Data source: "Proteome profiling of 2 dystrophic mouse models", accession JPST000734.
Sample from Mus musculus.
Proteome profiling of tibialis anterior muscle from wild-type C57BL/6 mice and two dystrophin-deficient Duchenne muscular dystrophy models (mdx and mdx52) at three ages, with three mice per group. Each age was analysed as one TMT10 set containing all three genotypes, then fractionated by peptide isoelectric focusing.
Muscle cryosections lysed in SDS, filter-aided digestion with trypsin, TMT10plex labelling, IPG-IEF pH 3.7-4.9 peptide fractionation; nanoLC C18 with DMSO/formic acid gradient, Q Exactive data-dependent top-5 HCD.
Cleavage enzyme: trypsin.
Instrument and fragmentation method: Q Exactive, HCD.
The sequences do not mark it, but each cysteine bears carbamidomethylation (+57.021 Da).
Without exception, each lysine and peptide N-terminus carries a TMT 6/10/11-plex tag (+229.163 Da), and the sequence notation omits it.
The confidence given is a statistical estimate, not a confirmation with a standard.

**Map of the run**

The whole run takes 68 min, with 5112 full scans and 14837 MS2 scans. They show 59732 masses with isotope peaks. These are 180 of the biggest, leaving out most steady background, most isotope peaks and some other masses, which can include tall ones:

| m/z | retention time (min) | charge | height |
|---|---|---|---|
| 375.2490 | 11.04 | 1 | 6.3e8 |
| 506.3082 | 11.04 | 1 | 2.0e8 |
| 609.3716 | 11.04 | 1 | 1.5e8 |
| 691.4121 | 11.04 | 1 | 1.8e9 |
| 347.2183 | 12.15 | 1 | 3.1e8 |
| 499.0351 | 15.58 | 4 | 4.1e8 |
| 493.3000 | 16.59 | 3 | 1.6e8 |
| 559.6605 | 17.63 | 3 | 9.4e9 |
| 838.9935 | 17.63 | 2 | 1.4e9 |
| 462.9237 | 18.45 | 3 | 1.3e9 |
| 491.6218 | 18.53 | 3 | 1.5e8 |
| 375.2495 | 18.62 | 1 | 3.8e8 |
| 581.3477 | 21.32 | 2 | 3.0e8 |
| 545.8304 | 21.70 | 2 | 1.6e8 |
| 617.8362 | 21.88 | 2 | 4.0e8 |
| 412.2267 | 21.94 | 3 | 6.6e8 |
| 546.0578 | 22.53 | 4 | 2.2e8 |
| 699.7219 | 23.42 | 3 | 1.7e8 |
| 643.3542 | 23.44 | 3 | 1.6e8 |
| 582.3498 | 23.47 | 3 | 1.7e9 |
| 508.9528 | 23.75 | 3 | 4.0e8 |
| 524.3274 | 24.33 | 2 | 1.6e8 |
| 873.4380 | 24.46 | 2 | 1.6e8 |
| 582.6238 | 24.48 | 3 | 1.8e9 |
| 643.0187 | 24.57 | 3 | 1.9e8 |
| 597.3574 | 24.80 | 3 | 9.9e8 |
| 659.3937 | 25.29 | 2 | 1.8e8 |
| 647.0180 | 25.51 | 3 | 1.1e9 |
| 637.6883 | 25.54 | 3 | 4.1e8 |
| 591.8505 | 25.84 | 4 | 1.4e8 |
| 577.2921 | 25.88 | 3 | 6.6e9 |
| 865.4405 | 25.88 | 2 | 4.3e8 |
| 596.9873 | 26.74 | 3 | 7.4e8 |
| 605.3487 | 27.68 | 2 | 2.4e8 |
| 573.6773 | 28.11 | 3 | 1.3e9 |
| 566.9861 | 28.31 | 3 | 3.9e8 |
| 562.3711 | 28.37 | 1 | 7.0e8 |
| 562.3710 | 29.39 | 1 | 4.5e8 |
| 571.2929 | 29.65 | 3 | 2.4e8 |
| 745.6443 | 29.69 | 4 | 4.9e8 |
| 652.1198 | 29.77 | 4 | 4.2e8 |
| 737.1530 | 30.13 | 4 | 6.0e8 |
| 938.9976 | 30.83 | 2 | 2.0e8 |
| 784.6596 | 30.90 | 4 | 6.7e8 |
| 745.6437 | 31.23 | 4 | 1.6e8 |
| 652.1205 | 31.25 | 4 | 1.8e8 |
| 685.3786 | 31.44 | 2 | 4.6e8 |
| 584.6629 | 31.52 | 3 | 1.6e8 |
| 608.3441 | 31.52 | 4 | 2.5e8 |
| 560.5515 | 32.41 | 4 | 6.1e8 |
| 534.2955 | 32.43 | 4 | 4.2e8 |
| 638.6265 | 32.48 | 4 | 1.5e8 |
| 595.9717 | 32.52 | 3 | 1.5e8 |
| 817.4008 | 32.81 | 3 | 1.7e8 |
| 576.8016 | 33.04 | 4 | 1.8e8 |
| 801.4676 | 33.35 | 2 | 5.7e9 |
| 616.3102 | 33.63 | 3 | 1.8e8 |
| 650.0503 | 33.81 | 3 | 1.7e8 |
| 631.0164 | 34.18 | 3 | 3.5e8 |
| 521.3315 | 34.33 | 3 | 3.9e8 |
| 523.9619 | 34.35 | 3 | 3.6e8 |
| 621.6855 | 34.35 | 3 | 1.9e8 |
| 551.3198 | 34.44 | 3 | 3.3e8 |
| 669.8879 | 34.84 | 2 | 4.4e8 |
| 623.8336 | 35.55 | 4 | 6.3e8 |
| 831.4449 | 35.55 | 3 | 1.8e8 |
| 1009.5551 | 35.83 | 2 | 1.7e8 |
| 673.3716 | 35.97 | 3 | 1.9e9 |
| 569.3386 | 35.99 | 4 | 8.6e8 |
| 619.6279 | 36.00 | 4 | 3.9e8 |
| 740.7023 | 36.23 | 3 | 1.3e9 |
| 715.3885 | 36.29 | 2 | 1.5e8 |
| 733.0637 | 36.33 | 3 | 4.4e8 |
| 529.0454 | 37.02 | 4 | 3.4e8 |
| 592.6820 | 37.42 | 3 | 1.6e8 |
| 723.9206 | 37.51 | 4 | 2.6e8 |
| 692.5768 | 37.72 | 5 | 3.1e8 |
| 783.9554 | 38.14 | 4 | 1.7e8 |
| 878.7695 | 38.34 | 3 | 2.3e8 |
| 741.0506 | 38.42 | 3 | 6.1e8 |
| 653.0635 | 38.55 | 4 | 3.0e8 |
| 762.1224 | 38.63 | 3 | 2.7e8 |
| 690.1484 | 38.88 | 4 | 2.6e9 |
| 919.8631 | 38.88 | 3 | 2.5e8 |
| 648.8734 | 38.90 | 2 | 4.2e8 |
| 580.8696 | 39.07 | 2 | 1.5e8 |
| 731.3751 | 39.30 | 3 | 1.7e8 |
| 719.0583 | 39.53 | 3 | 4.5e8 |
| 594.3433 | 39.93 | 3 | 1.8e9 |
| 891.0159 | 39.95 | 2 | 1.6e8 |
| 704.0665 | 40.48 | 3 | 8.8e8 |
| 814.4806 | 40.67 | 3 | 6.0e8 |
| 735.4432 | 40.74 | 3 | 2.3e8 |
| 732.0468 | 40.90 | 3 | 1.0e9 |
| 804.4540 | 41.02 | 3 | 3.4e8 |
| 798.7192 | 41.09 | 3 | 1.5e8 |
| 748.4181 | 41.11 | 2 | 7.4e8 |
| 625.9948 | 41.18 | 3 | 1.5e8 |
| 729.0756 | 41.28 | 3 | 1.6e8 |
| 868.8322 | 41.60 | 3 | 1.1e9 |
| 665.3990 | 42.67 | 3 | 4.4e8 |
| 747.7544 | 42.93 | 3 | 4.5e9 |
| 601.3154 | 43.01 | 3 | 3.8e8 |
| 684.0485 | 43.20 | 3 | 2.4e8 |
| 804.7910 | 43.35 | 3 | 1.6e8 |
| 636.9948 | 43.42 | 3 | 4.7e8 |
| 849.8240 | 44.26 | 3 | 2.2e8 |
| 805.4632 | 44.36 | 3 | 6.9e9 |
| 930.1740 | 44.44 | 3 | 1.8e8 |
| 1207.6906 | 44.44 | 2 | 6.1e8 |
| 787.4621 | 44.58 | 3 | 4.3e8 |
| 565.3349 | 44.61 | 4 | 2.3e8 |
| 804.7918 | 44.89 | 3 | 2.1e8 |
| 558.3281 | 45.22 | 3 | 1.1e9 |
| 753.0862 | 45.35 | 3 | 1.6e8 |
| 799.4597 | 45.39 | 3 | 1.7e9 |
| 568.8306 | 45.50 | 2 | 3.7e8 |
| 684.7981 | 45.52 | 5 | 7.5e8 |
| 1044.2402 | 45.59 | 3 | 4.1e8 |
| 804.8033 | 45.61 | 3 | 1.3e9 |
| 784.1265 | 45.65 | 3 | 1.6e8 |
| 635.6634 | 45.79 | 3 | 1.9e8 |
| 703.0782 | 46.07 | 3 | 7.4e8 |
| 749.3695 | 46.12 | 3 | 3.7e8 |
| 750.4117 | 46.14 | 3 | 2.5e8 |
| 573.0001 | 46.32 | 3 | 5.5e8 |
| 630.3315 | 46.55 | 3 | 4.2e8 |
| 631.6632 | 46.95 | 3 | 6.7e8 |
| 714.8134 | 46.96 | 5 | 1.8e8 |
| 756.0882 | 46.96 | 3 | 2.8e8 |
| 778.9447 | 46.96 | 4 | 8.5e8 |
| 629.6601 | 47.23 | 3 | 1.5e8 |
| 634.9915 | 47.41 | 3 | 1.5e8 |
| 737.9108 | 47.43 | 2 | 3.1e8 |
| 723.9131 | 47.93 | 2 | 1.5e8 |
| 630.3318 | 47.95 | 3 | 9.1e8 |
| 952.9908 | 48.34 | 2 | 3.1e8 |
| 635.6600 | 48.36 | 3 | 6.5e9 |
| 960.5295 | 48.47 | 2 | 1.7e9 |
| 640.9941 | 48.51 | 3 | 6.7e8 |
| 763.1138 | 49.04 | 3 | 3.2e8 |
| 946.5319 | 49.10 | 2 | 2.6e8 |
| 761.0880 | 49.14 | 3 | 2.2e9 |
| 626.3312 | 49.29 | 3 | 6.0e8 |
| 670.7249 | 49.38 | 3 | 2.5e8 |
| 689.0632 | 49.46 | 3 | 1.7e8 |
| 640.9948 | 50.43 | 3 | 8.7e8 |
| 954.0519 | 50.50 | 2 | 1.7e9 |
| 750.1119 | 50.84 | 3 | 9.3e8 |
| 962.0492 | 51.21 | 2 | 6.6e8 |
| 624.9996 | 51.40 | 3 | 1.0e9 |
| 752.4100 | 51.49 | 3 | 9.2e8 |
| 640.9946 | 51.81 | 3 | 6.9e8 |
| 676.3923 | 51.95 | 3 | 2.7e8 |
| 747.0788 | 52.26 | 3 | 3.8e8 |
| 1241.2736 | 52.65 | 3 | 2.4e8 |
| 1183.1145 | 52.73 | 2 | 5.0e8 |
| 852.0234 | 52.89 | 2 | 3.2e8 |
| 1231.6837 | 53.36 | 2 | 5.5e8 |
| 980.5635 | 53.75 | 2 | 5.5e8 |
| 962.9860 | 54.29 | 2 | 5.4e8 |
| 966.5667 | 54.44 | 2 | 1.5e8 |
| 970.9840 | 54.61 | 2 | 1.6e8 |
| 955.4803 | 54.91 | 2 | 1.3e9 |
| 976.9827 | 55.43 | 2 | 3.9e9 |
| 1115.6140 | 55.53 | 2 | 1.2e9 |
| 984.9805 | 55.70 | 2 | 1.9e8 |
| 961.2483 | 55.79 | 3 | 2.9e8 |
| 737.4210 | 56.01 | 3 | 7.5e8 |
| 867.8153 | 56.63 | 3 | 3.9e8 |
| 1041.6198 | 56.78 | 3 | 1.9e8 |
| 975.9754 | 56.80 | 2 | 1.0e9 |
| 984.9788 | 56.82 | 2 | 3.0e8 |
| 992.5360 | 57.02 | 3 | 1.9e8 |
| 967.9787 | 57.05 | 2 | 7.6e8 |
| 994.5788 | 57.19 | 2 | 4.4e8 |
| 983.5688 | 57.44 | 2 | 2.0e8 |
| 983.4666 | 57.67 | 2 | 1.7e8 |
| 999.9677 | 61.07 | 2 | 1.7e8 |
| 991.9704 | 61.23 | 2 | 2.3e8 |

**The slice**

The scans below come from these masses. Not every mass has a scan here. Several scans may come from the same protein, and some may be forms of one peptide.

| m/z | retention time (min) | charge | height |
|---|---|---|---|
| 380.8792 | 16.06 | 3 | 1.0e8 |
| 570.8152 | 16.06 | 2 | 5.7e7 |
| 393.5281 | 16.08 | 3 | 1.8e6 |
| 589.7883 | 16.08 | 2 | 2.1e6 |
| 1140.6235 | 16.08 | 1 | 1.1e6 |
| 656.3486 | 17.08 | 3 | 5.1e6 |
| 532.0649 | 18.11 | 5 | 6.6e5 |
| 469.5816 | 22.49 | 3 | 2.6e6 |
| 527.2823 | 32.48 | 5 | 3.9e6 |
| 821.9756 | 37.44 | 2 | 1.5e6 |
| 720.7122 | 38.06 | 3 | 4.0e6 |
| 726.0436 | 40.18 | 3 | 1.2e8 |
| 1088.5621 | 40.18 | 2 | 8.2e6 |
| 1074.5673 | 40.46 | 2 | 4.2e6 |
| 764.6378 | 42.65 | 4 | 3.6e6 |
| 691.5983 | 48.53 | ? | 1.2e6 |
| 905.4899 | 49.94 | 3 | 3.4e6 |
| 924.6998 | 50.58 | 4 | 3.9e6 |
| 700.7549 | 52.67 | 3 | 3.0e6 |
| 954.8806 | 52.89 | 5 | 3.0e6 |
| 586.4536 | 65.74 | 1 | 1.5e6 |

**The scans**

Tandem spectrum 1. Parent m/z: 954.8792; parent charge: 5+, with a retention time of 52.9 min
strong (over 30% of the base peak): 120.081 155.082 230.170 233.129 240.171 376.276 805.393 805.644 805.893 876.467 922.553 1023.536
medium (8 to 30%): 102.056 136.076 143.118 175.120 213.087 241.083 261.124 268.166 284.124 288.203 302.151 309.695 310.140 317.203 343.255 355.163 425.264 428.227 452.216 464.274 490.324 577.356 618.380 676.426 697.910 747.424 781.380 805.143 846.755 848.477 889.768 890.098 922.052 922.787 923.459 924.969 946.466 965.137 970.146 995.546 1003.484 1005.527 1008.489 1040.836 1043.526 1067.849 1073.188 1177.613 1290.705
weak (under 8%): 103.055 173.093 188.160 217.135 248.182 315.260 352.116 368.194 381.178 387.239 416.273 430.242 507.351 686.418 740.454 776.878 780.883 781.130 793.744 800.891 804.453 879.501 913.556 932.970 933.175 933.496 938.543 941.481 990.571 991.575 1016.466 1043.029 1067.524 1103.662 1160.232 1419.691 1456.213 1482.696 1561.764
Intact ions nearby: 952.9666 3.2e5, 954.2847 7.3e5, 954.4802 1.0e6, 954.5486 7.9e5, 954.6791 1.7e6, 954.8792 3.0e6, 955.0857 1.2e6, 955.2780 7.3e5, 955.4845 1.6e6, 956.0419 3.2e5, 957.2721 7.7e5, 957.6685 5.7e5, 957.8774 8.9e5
Fragment matches:
mz,ion
120.081,Imm-F
876.467,b5
230.170,intact tag
1023.536,b6
376.276,y1
1073.188,y26^3
618.380,b3
747.424,b4
970.146,y23^3
490.324,b2
1040.836,y25^3
310.140,int(PPD)
1177.613,b8
136.076,Imm-Y
343.255,b1
890.098,y20^3 13C
946.466,y22^3
1043.526,y16^2 13C
697.910,y10^2
268.166,int(PGI)
284.124,int(PDA)
1008.489,y24^3
848.477,a5
302.151,int(FPG)
355.163,int(PDAA)
922.787,y21^3
1290.705,b9
846.755,y19^3
452.216,int(PPDAA)
889.768,y20^3
102.056,Imm-E
995.546,a6
1005.527,b6-18
315.260,a1
941.481,y14-17^2
1043.029,y16^2
381.178,int(PPDA)
686.418,y4-17
Sequence: LFQEEFPGIPYPPDAAVECHRGECQSEGVLFFQGNRK with an M+3 precursor
Certainty: strong, 95%

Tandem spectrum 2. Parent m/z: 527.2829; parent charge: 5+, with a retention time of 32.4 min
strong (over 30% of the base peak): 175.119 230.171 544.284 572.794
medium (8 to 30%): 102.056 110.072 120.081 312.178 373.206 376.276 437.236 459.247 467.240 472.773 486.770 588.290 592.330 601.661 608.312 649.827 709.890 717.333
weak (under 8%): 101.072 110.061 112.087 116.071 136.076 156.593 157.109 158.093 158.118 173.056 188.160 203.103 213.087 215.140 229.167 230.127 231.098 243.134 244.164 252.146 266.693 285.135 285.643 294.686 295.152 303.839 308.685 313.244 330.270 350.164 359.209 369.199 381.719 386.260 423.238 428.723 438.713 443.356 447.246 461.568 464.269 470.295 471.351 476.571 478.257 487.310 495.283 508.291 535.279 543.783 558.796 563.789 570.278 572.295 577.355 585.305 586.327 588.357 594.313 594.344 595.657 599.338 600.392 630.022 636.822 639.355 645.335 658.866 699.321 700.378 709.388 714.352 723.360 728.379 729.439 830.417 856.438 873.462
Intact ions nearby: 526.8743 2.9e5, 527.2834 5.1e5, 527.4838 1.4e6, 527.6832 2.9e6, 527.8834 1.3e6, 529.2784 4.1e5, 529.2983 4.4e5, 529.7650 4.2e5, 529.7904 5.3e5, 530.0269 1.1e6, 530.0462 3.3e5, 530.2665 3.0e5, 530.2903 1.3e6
Fragment matches:
mz,ion
230.171,intact tag
544.284,b7^2
572.794,b8^2
175.119,y1
110.072,Imm-H
437.236,b5^2
608.312,b9^2
588.290,y4
459.247,y3
373.206,b4^2
102.056,Imm-E
601.661,b12^3
120.081,Imm-F
717.333,y5
649.827,b10-18^2
486.770,b6^2
312.178,y2
709.890,y9^2 13C
487.310,int(EK)
658.866,y8^2
723.360,b11^2
699.321,y5-18
594.344,y7^2
158.093,y1-17
588.357,int(TEK)
709.388,y9^2
830.417,y6
285.135,int(FH)
203.103,int(TE-28)
639.355,b13^3
308.685,b3^2
563.789,b8-18^2
570.278,y4-18
535.279,b7-18^2
295.152,y2-17
728.379,b4-17
101.072,Imm-Q
231.098,int(TE)
215.140,int(LE-28)
856.438,b5-17
350.164,y5-18^2
873.462,b5
285.643,y4-18^2
156.593,y2^2
157.109,y1-18
478.257,b6-17^2
428.723,b5-17^2
600.392,int(EKL)
112.087,Imm-R-17
244.164,b2^2
173.056,int(DG)
714.352,b11-18^2
230.127,y3^2
470.295,b2-17
729.439,int(EKLE)
599.338,b3-17
700.378,y9-18^2
243.134,int(LE)
471.351,int(KL)
213.087,int(TE-18)
443.356,int(KL-28)
Sequence: TREEQVDGATEKLEEFHR
Certainty: very strong, 99%

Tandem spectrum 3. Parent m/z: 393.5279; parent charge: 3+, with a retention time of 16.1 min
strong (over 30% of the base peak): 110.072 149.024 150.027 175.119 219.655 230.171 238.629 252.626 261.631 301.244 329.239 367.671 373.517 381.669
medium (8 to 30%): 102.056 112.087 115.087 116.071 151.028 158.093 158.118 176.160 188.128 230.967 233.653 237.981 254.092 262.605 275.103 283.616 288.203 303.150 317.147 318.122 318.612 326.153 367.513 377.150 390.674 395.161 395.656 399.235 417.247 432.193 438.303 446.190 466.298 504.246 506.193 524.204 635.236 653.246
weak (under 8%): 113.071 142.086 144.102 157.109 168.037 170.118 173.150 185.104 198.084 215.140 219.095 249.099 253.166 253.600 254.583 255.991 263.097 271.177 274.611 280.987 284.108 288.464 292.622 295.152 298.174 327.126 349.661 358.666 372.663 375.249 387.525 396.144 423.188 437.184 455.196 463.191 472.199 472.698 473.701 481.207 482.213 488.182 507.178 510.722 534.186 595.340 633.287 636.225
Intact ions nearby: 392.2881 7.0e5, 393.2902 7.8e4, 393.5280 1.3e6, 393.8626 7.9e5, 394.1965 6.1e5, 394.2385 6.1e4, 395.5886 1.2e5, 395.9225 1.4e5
Fragment matches:
mz,ion
110.072,Imm-H
329.239,b1
230.171,intact tag
175.119,y1
301.244,a1
381.669,b4^2
288.203,y2
466.298,b2
102.056,Imm-E
158.093,y1-17
112.087,Imm-R-17
233.653,b2^2
283.616,y4-18^2
399.235,y3-18
438.303,a2
446.190,b5^2
417.247,y3
437.184,b5-18^2
372.663,b4-18^2
387.525,precursor-18^3
298.174,b3^2
284.108,y4-17^2
292.622,y4^2
271.177,y2-17
595.340,b3
157.109,y1-18
Sequence: VHEEEIR, carrying a calcium ion in place of two protons (+37.947 Da) at an undetermined site
Certainty: strong, 90%

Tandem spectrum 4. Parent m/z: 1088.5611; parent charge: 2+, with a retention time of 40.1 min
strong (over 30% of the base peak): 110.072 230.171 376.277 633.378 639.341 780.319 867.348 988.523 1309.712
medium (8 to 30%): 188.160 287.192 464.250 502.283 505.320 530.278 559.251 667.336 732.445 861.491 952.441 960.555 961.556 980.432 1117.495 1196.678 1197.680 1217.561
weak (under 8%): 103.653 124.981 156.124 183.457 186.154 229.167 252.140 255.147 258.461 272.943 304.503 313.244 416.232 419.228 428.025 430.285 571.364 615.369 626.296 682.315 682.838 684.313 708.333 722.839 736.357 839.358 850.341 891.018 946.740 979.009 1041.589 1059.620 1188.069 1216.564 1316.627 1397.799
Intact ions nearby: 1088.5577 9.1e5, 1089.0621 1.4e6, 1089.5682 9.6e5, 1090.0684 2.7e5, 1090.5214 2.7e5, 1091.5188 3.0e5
Fragment matches:
mz,ion
230.171,intact tag
780.319,b4
376.277,y1
110.072,Imm-H
633.378,y3
867.348,b5
980.432,b6
1117.495,b7
505.320,y2
952.441,a6
861.491,y5
732.445,y4
1197.680,y8 13C
559.251,b7^2
960.555,y6
1196.678,y8
287.192,b1
419.228,a2
1059.620,y7
722.839,b10^2
1216.564,b8
839.358,a5
615.369,y3-18
Sequence: GCW[+31.9898]DSIHVVEVQEK
Certainty: strong, 90%

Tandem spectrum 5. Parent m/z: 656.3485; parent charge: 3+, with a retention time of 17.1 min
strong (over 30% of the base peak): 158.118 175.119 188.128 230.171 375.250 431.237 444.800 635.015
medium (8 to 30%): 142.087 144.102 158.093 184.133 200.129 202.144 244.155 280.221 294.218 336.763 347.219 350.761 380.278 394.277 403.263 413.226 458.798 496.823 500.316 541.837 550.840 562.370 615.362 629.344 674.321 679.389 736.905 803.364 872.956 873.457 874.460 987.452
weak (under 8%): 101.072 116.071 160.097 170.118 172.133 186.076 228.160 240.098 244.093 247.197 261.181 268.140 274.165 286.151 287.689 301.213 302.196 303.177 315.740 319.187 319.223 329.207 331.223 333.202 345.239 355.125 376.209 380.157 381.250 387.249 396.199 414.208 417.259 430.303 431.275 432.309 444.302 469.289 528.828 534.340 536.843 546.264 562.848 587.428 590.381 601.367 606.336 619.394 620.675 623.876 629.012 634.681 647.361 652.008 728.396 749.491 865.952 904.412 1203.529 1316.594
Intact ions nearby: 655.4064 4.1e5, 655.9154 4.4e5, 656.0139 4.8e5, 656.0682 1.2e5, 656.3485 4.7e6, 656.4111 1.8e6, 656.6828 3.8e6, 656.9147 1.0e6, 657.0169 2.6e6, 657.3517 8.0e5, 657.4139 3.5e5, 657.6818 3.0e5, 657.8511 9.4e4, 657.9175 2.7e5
Fragment matches:
mz,ion
635.015,precursor-64^3
431.237,y3
175.119,y1
230.171,intact tag
458.798,b4^2
394.277,b3^2
294.218,b1^2
350.761,b2^2
803.364,y6
674.321,y5
413.226,y3-18
987.452,y8-64
158.093,y1-17
904.412,y7
1203.529,y10-64
101.072,Imm-Q
414.208,y3-17
286.151,y2-17
647.361,b7^2
546.264,y4
587.428,b1
303.177,y2
Sequence: KLSEM[+15.9949]TEQDQQR
Certainty: very strong, 99%

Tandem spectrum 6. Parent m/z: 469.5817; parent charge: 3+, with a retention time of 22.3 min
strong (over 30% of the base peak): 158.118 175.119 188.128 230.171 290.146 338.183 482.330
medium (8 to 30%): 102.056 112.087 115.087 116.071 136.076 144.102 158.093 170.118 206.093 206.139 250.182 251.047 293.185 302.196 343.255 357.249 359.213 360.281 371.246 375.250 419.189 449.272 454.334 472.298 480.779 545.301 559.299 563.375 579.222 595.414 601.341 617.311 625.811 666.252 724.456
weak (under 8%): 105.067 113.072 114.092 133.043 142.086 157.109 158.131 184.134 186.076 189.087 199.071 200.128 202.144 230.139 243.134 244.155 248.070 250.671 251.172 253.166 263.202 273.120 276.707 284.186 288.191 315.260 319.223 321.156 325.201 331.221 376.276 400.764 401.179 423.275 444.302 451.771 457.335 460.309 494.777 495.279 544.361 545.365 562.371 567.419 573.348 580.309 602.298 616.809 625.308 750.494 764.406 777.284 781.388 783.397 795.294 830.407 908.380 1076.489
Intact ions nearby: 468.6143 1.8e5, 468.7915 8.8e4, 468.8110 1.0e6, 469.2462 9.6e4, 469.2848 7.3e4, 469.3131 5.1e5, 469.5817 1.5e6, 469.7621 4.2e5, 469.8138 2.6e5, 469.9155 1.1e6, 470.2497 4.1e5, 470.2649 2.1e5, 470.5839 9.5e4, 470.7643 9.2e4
Fragment matches:
mz,ion
175.119,y1
230.171,intact tag
482.330,b2-17
290.146,y2
158.093,y1-17
112.087,Imm-R-17
102.056,Imm-E
666.252,y5
595.414,b3-17
250.182,b2^2
343.255,b1
724.456,b4-17
371.246,b4^2
617.311,b8^2 13C
579.222,y4
559.299,b7^2
419.189,y3
795.294,y6
616.809,b8^2
273.120,y2-17
133.043,Imm-C(cam)
908.380,y7
777.284,y6-18
315.260,a1
157.109,y1-18
495.279,b6^2 13C
494.777,b6^2
401.179,y3-18
Sequence: LRLESCEDR
Certainty: very strong, 99%

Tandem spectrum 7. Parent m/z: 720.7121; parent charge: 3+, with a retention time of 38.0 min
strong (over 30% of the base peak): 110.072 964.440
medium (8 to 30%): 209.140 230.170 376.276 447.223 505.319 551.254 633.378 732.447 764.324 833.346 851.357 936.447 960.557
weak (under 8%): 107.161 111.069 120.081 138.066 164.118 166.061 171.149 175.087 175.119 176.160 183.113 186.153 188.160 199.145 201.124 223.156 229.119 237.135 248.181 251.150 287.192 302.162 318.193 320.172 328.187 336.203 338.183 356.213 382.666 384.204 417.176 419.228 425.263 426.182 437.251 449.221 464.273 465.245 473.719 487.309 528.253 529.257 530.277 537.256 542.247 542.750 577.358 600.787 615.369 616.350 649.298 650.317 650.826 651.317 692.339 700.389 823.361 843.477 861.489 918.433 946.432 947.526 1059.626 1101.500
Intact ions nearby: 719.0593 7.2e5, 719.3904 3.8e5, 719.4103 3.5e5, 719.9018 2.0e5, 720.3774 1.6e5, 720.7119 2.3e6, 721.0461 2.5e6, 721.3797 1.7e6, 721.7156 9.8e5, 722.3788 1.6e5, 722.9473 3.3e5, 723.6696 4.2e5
Against scan 4, the neutral mass is about 15.99 Da lighter. Recurring here: that scan's b1, y1, y2, y3, y4, y5, y6 and y7. Shifted by that mass, divided by the ion's charge: scan 4's b4 to 764.324, b5 to 851.357, b6 to 964.440, b7 to 1101.500, b7^2 to 551.254.
Fragment matches:
mz,ion
110.072,Imm-H
964.440,b6
230.170,intact tag
851.357,b5
376.276,y1
764.324,b4
551.254,b7^2
447.223,b2
960.557,y6
505.319,y2
936.447,a6
633.378,y3
732.447,y4
833.346,b5-18
209.140,int(HV-28)
861.489,y5
616.350,y3-17
237.135,int(HV)
946.432,b6-18
419.228,a2
1059.626,y7
600.787,b8^2
287.192,b1
823.361,a5
487.309,y2-18
843.477,y5-18
229.119,int(VE)
338.183,int(SIH)
171.149,int(VV-28)
649.298,b3
542.750,b7-18^2 13C
615.369,y3-18
251.150,int(IH)
542.247,b7-18^2
199.145,int(VV)
320.172,int(SIH-18)
223.156,int(IH-28)
465.245,int(HVVE)
201.124,int(SI)
437.251,int(SIHV)
183.113,int(SI-18)
328.187,int(VVE)
336.203,int(HVV)
1101.500,b7
650.317,b9^2
Sequence: GCW[+15.9949]DSIHVVEVQEK
Certainty: strong, 90%

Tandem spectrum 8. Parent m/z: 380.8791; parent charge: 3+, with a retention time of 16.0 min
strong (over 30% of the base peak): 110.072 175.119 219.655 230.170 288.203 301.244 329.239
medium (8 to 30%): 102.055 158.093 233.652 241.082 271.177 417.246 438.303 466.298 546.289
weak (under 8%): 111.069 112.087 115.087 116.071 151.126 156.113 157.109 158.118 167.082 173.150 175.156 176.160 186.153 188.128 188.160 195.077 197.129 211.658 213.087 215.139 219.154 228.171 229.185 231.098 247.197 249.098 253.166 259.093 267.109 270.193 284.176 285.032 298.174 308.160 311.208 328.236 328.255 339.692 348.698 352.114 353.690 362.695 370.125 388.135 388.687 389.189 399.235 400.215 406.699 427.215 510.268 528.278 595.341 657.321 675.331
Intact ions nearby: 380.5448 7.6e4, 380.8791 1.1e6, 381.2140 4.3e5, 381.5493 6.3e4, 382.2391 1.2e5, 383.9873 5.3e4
Against scan 3, the neutral mass is about 37.95 Da lighter. The peaks in common include scan 3's b1, b2, b2^2, b3, b3^2, y1, y2 and y3. Moved by the same mass, divided by the ion's charge: that scan's b4^2 to 362.695, b5^2 to 427.215.
Fragment matches:
mz,ion
110.072,Imm-H
329.239,b1
230.170,intact tag
288.203,y2
301.244,a1
175.119,y1
102.055,Imm-E
466.298,b2
233.652,b2^2
158.093,y1-17
241.082,int(EE-18)
546.289,y4
417.246,y3
438.303,a2
271.177,y2-17
298.174,b3^2
675.331,y5
399.235,y3-18
259.093,int(EE)
528.278,y4-18
112.087,Imm-R-17
362.695,b4^2
657.321,y5-18
231.098,int(EE-28)
370.125,int(EEE-18)
406.699,y6^2
267.109,int(HE)
595.341,b3
249.098,int(HE-18)
157.109,y1-18
388.135,int(EEE)
353.690,b4-18^2
427.215,b5^2
400.215,y3-17
270.193,y2-18
Sequence: VHEEEIR
Certainty: very strong, 99%

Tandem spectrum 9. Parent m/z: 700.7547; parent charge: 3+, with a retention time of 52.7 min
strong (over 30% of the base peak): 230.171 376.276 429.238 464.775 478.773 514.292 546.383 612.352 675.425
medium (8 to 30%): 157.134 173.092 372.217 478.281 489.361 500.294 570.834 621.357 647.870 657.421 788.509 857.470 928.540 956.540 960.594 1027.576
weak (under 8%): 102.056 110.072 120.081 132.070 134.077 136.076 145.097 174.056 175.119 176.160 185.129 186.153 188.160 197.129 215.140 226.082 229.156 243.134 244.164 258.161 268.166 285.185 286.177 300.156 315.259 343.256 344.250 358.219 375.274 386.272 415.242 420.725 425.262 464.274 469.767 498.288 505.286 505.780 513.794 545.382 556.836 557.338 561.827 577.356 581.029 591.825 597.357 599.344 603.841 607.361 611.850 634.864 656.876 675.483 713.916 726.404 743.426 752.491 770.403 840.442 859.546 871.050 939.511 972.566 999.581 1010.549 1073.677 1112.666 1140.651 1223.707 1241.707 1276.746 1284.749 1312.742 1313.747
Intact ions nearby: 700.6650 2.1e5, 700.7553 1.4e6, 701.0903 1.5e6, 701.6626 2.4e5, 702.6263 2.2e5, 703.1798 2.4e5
Fragment matches:
mz,ion
514.292,b7^2
546.383,y3
376.276,y1
612.352,b9-18^2
429.238,b5^2
478.773,b6^2
675.425,y4
230.171,intact tag
1027.576,b7
570.834,b8^2
489.361,y2
621.357,b9^2
788.509,y5
857.470,b5
647.870,b10-18^2
928.540,a6
372.217,b4^2
960.594,y7
157.134,int(AI-28)
956.540,b6
657.421,y4-18
173.092,int(TA)
859.546,y6
999.581,a7
197.129,int(IT-18)
656.876,b10^2
268.166,int(AIT-18)
185.129,int(AI)
840.442,b5-17
243.134,int(LE)
420.725,b5-17^2
215.140,int(IT)
145.097,int(TA-28)
743.426,b4
1112.666,a8
286.177,int(AIT)
1140.651,b8
386.272,b1
498.288,b2-17
597.357,b3-17
258.161,b2^2
505.780,b7-17^2
1073.677,y8
1223.707,b9-18
300.156,int(LEG)
1010.549,b7-17
939.511,b6-17
102.056,Imm-E
469.767,b6-18^2
1313.747,b10 13C
1241.707,b9
1284.749,a10
561.827,b8-18^2
726.404,b4-17
505.286,b7-18^2
1312.742,b10
Sequence: REVENVAITALEGLK
Certainty: very strong, 99%

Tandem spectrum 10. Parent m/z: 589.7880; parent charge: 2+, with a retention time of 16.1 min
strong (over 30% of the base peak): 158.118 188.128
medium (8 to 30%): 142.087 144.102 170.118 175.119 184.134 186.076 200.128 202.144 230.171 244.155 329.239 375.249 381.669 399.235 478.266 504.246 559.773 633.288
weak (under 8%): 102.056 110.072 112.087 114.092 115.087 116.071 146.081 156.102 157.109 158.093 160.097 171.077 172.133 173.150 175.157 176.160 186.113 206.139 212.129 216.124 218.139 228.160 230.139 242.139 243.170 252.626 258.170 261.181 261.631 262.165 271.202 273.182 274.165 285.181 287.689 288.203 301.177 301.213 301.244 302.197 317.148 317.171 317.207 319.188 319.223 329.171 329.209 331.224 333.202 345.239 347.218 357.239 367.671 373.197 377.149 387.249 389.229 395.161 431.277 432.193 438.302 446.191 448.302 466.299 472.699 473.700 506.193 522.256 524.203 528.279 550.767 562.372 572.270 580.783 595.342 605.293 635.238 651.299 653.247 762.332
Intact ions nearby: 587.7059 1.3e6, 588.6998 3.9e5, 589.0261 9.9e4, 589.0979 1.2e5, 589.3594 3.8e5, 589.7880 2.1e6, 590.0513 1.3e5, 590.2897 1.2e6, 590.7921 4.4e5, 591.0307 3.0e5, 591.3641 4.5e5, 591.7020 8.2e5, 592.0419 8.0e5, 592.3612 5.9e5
Same neutral mass as scan 3, in a different charge state and at about the same time. A modification may sit on another residue here, which would move the fragments between the two sites. Recurring here: scan 3's b1, b2, b4^2, b5^2, y1 and y2.
Fragment matches:
mz,ion
175.119,y1
633.288,b3
230.171,intact tag
399.235,y3-18
329.239,b1
381.669,b4^2
288.203,y2
158.093,y1-17
466.299,b2
446.191,b5^2
762.332,b4
112.087,Imm-R-17
605.293,a3
301.244,a1
102.056,Imm-E
110.072,Imm-H
438.302,a2
157.109,y1-18
580.783,precursor-18^2
528.279,y4-18
Sequence: VHEEEIR, carrying a calcium ion in place of two protons (+37.947 Da) at an undetermined site
Certainty: strong, 90%

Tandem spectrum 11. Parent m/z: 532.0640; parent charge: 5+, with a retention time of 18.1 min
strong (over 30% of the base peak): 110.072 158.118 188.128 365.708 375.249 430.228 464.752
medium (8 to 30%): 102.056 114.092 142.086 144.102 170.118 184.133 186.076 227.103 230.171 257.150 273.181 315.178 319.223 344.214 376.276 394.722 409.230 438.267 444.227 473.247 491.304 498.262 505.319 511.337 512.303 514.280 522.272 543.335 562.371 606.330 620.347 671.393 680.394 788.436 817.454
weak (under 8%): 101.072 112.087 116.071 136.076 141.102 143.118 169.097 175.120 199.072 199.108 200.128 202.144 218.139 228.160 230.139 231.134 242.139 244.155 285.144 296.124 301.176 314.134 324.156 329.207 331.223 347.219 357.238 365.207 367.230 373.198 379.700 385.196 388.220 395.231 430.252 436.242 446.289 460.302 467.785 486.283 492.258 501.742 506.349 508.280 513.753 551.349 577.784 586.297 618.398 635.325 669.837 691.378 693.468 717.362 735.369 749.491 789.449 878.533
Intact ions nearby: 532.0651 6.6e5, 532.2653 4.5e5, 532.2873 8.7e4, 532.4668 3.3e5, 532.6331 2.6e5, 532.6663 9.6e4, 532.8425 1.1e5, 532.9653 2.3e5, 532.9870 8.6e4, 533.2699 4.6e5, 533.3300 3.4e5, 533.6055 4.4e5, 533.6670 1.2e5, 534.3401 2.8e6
Fragment matches:
mz,ion
110.072,Imm-H
464.752,y9^2
230.171,intact tag
473.247,y5
522.272,b7^2
680.394,b4
409.230,b5^2
102.056,Imm-E
817.454,b5
315.178,y6^2
438.267,b2
669.837,b10-18^2
379.700,y7^2
551.349,b3
296.124,int(PES-18)
436.242,y8^2
577.784,y11-17^2
175.120,y1
367.230,b1
513.753,y10-17^2
101.072,Imm-Q
635.325,b9^2
314.134,int(PES)
586.297,y11^2
112.087,Imm-R-17
324.156,int(PEP)
Sequence: HALEHPEPESEQN[+0.9840]GLERPGSGR
Certainty: strong, 85%

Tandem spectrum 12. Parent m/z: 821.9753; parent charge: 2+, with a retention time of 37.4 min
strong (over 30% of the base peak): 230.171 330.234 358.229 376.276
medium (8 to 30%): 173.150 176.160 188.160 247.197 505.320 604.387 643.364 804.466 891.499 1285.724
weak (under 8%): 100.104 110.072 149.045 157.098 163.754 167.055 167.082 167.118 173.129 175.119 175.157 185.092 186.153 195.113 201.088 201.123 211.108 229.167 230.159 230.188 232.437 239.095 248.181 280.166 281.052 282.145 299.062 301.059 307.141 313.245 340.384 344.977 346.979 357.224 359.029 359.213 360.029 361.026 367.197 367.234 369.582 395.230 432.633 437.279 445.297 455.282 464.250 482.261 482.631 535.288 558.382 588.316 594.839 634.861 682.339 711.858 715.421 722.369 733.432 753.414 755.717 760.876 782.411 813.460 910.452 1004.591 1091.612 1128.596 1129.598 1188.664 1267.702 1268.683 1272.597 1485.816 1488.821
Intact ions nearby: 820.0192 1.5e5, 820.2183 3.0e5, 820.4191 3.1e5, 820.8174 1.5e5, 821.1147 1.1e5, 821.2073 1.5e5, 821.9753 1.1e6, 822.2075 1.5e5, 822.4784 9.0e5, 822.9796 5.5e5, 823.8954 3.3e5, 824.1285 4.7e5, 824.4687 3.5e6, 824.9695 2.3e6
Fragment matches:
mz,ion
230.171,intact tag
358.229,b1
330.234,a1
376.276,y1
643.364,y10^2
505.320,y2
604.387,y3
1285.724,y10
891.499,y6
804.466,y5
733.432,y4
1188.664,y9
282.145,int(PPS)
1091.612,y8
395.230,int(PPSI)
195.113,int(PP)
455.282,b2
167.082,int(PS-18)
594.839,y9^2
1004.591,y7
157.098,int(PS-28)
1267.702,y10-18
173.129,int(SI-28)
185.092,int(PS)
715.421,y4-18
201.123,int(SI)
482.261,int(PPSIS)
201.088,int(AE)
813.460,precursor-17^2
167.118,int(PP-28)
Sequence: QPPSISAEVEK
Certainty: very strong, 99%

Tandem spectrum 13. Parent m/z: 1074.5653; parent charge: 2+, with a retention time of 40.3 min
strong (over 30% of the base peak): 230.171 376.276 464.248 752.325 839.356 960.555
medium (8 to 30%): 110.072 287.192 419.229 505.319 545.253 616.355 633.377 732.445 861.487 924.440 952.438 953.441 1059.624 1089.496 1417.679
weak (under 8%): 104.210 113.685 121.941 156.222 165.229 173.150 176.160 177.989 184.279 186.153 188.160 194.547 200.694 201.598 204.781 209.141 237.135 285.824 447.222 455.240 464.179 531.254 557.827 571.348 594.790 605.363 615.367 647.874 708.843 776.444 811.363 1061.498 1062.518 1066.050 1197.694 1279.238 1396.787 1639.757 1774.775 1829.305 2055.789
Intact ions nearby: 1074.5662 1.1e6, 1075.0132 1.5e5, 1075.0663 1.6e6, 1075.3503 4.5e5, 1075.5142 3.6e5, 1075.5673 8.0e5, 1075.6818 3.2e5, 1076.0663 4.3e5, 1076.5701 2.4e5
Relative to scan 7, the neutral mass is about 12.00 Da lighter. Recurring here: scan 7's b2, y1, y2, y3, y4, y5, y6 and y7. Shifted by that mass, divided by the ion's charge: scan 7's b4 to 752.325, b5 to 839.356, b6 to 952.438, b7 to 1089.496, b7^2 to 545.253.
Fragment matches:
mz,ion
230.171,intact tag
752.325,b4
376.276,y1
839.356,b5
960.555,y6
1089.496,b7
633.377,y3
732.445,y4
505.319,y2
861.487,y5
110.072,Imm-H
953.441,b6 13C
545.253,b7^2
287.192,b1
1059.624,y7
952.438,b6
616.355,y3-17
419.229,a2
924.440,a6
615.367,y3-18
447.222,b2
594.790,b8^2
811.363,a5
708.843,b10^2
209.141,int(HV-28)
1396.787,y10
1066.050,precursor-17^2
1061.498,a7
237.135,int(HV)
Sequence: GCW[+3.9949]DSIHVVEVQEK
Certainty: strong, 90%

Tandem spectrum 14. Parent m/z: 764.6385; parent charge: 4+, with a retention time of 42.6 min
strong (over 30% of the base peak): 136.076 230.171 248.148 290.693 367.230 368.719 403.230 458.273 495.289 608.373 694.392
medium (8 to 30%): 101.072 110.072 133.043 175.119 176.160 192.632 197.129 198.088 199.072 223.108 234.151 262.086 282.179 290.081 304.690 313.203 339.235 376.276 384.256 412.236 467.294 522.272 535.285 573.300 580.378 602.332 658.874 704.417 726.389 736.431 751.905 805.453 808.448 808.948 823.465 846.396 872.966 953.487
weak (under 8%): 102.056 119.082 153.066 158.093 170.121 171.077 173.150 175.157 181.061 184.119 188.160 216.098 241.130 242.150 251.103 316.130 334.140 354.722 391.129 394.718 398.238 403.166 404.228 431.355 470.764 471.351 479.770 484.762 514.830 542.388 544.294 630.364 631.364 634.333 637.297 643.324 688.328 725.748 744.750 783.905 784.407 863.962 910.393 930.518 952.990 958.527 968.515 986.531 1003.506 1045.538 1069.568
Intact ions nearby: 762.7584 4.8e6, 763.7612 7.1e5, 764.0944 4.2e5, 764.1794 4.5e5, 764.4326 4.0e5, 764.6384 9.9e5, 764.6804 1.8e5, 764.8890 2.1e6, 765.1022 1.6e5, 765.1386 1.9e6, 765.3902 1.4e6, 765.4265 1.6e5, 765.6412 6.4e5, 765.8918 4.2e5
Fragment matches:
mz,ion
495.289,b2
230.171,intact tag
367.230,b1
608.373,b3
403.230,b5-18^2
248.148,b2^2
458.273,y4-64
136.076,Imm-Y
694.392,y11-64^2
368.719,b4^2
101.072,Imm-Q
736.431,b4
751.905,y12-64^2
573.300,y5-64
304.690,b3^2
412.236,b5^2
175.119,y1
805.453,b5-18
339.235,a1
580.378,a3
198.088,int(QS-18)
290.081,int(CE)
602.332,y9-64^2
846.396,y8-64
223.108,int(SY-28)
522.272,y4
467.294,a2
262.086,int(TC)
823.465,b5
133.043,Imm-C(cam)
726.389,y11^2
535.285,b7-18^2
110.072,Imm-H
484.762,b6-18^2
216.098,int(QS)
242.150,int(QI)
634.333,y9^2
184.119,b1^2
986.531,b6
391.129,int(TCE)
158.093,y1-17
968.515,b6-18
637.297,y5
542.388,int(ALK)
1069.568,b7-18
403.166,int(CEI)
784.407,y12^2 13C
471.351,int(LK)
688.328,y6-64
251.103,int(SY)
102.056,Imm-E
153.066,y2-17^2
910.393,y8
544.294,b7^2
783.905,y12^2
631.364,int(KGTN[+0.9840])
958.527,a6
Sequence: HQIQSYTCEIDALKGTN[+0.9840]DSLM[+15.9949]R
Certainty: strong, 95%

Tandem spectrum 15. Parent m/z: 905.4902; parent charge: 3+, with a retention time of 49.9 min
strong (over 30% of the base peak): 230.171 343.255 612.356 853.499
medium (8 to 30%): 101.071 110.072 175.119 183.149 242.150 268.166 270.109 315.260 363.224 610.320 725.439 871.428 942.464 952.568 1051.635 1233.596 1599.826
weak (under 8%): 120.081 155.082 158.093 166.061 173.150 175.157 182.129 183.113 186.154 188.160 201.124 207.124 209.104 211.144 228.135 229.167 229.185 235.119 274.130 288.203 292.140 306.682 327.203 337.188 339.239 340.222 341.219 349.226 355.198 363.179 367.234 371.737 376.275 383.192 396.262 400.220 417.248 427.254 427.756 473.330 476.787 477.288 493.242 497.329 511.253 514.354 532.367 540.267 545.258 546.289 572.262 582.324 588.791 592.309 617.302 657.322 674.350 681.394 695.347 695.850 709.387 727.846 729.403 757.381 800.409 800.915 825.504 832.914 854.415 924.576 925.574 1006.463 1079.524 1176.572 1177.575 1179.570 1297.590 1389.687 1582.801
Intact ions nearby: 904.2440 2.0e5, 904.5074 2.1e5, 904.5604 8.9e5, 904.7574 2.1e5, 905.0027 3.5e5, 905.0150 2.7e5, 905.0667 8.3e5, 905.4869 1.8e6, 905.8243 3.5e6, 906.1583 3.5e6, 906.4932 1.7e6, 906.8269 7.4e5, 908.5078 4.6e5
Fragment matches:
mz,ion
612.356,b4
230.171,intact tag
853.499,b6
343.255,b1
315.260,a1
952.568,b7
725.439,b5
270.109,int(PGD)
183.149,int(PI-28)
175.119,y1
110.072,Imm-H
942.464,y8-64
268.166,int(PIG)
242.150,int(IQ)
1599.826,y15-64
871.428,y7-64
610.320,int(PGDIQV)
101.071,Imm-Q
1233.596,y11-64
1051.635,b8
235.119,int(PH)
511.253,int(PGDIQ)
417.248,y3
383.192,int(PGDI)
1177.575,y10-64 13C
211.144,int(PI)
1079.524,y9-64
572.262,y9^2
1389.687,y13-64
540.267,y9-64^2
209.104,int(HA)
1176.572,y10-64
207.124,int(PH-28)
341.219,int(IQV)
497.329,b3
155.082,int(PG)
825.504,a6
400.220,y3-17
757.381,y6-64
1006.463,y8
367.234,int(VPIG)
158.093,y1-17
546.289,y4
674.350,y5
327.203,int(QVV)
292.140,int(GPH)
1297.590,y11
228.135,int(QV)
657.322,y5-17
924.576,a7
363.179,int(GPHA)
Sequence: LPGDIQVVPIGVGPHANM[+15.9949]QELER
Certainty: very strong, 99%

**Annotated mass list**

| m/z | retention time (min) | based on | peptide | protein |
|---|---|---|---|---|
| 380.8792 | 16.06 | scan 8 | VHEEEIR | Des |
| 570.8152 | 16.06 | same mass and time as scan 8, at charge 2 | VHEEEIR | Des |
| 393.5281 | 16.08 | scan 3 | VHEEEIR with a calcium ion in place of two protons (+37.947 Da); the site is not settled | Des |
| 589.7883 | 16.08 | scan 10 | VHEEEIR and a calcium ion in place of two protons (+37.947 Da), position not fixed by the fragments | Des |
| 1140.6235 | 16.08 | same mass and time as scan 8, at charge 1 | VHEEEIR | Des |
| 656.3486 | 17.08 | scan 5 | KLSEM[+15.9949]TEQDQQR | Ckmt2 |
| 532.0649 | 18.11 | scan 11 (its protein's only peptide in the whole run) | HALEHPEPESEQN[+0.9840]GLERPGSGR | Ankrd2 (rests on one peptide) |
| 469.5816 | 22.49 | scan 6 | LRLESCEDR | Dst |
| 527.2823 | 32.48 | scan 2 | TREEQVDGATEKLEEFHR | Dst |
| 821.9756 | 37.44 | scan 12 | QPPSISAEVEK | Dst |
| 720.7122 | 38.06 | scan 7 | GCW[+15.9949]DSIHVVEVQEK | Capzb |
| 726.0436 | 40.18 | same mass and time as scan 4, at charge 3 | GCW[+31.9898]DSIHVVEVQEK | Capzb |
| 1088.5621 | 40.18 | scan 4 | GCW[+31.9898]DSIHVVEVQEK | Capzb |
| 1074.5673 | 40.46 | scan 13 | GCW[+3.9949]DSIHVVEVQEK | Capzb |
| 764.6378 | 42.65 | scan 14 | HQIQSYTCEIDALKGTN[+0.9840]DSLM[+15.9949]R | Des |
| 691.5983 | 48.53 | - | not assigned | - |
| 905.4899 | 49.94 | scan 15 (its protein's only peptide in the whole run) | LPGDIQVVPIGVGPHANM[+15.9949]QELER | Vwf (rests on one peptide) |
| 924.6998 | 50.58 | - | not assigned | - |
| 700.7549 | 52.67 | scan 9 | REVENVAITALEGLK | Ckmt2 |
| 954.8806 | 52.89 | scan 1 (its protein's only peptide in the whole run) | LFQEEFPGIPYPPDAAVECHRGECQSEGVLFFQGNRK with an M+3 precursor | Hpx (rests on one peptide) |
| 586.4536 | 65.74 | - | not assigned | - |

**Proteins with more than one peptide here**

- Scans 2, 6 and 12: 3 peptides of Dystonin (Dst, Q91ZU6). These scans cover residues 1076-1084, 5202-5219 and 5892-5902 of its 7393 residues.
- Scans 3, 8, 10 and 14: 2 peptides of Desmin (Des, P31001). These scans cover residues 241-247 and 325-346 of its 469 residues.
- Scans 5 and 9: 2 peptides of Creatine kinase S-type, mitochondrial (Ckmt2, Q6P8J7). These scans cover residues 186-200 and 209-220 of its 419 residues.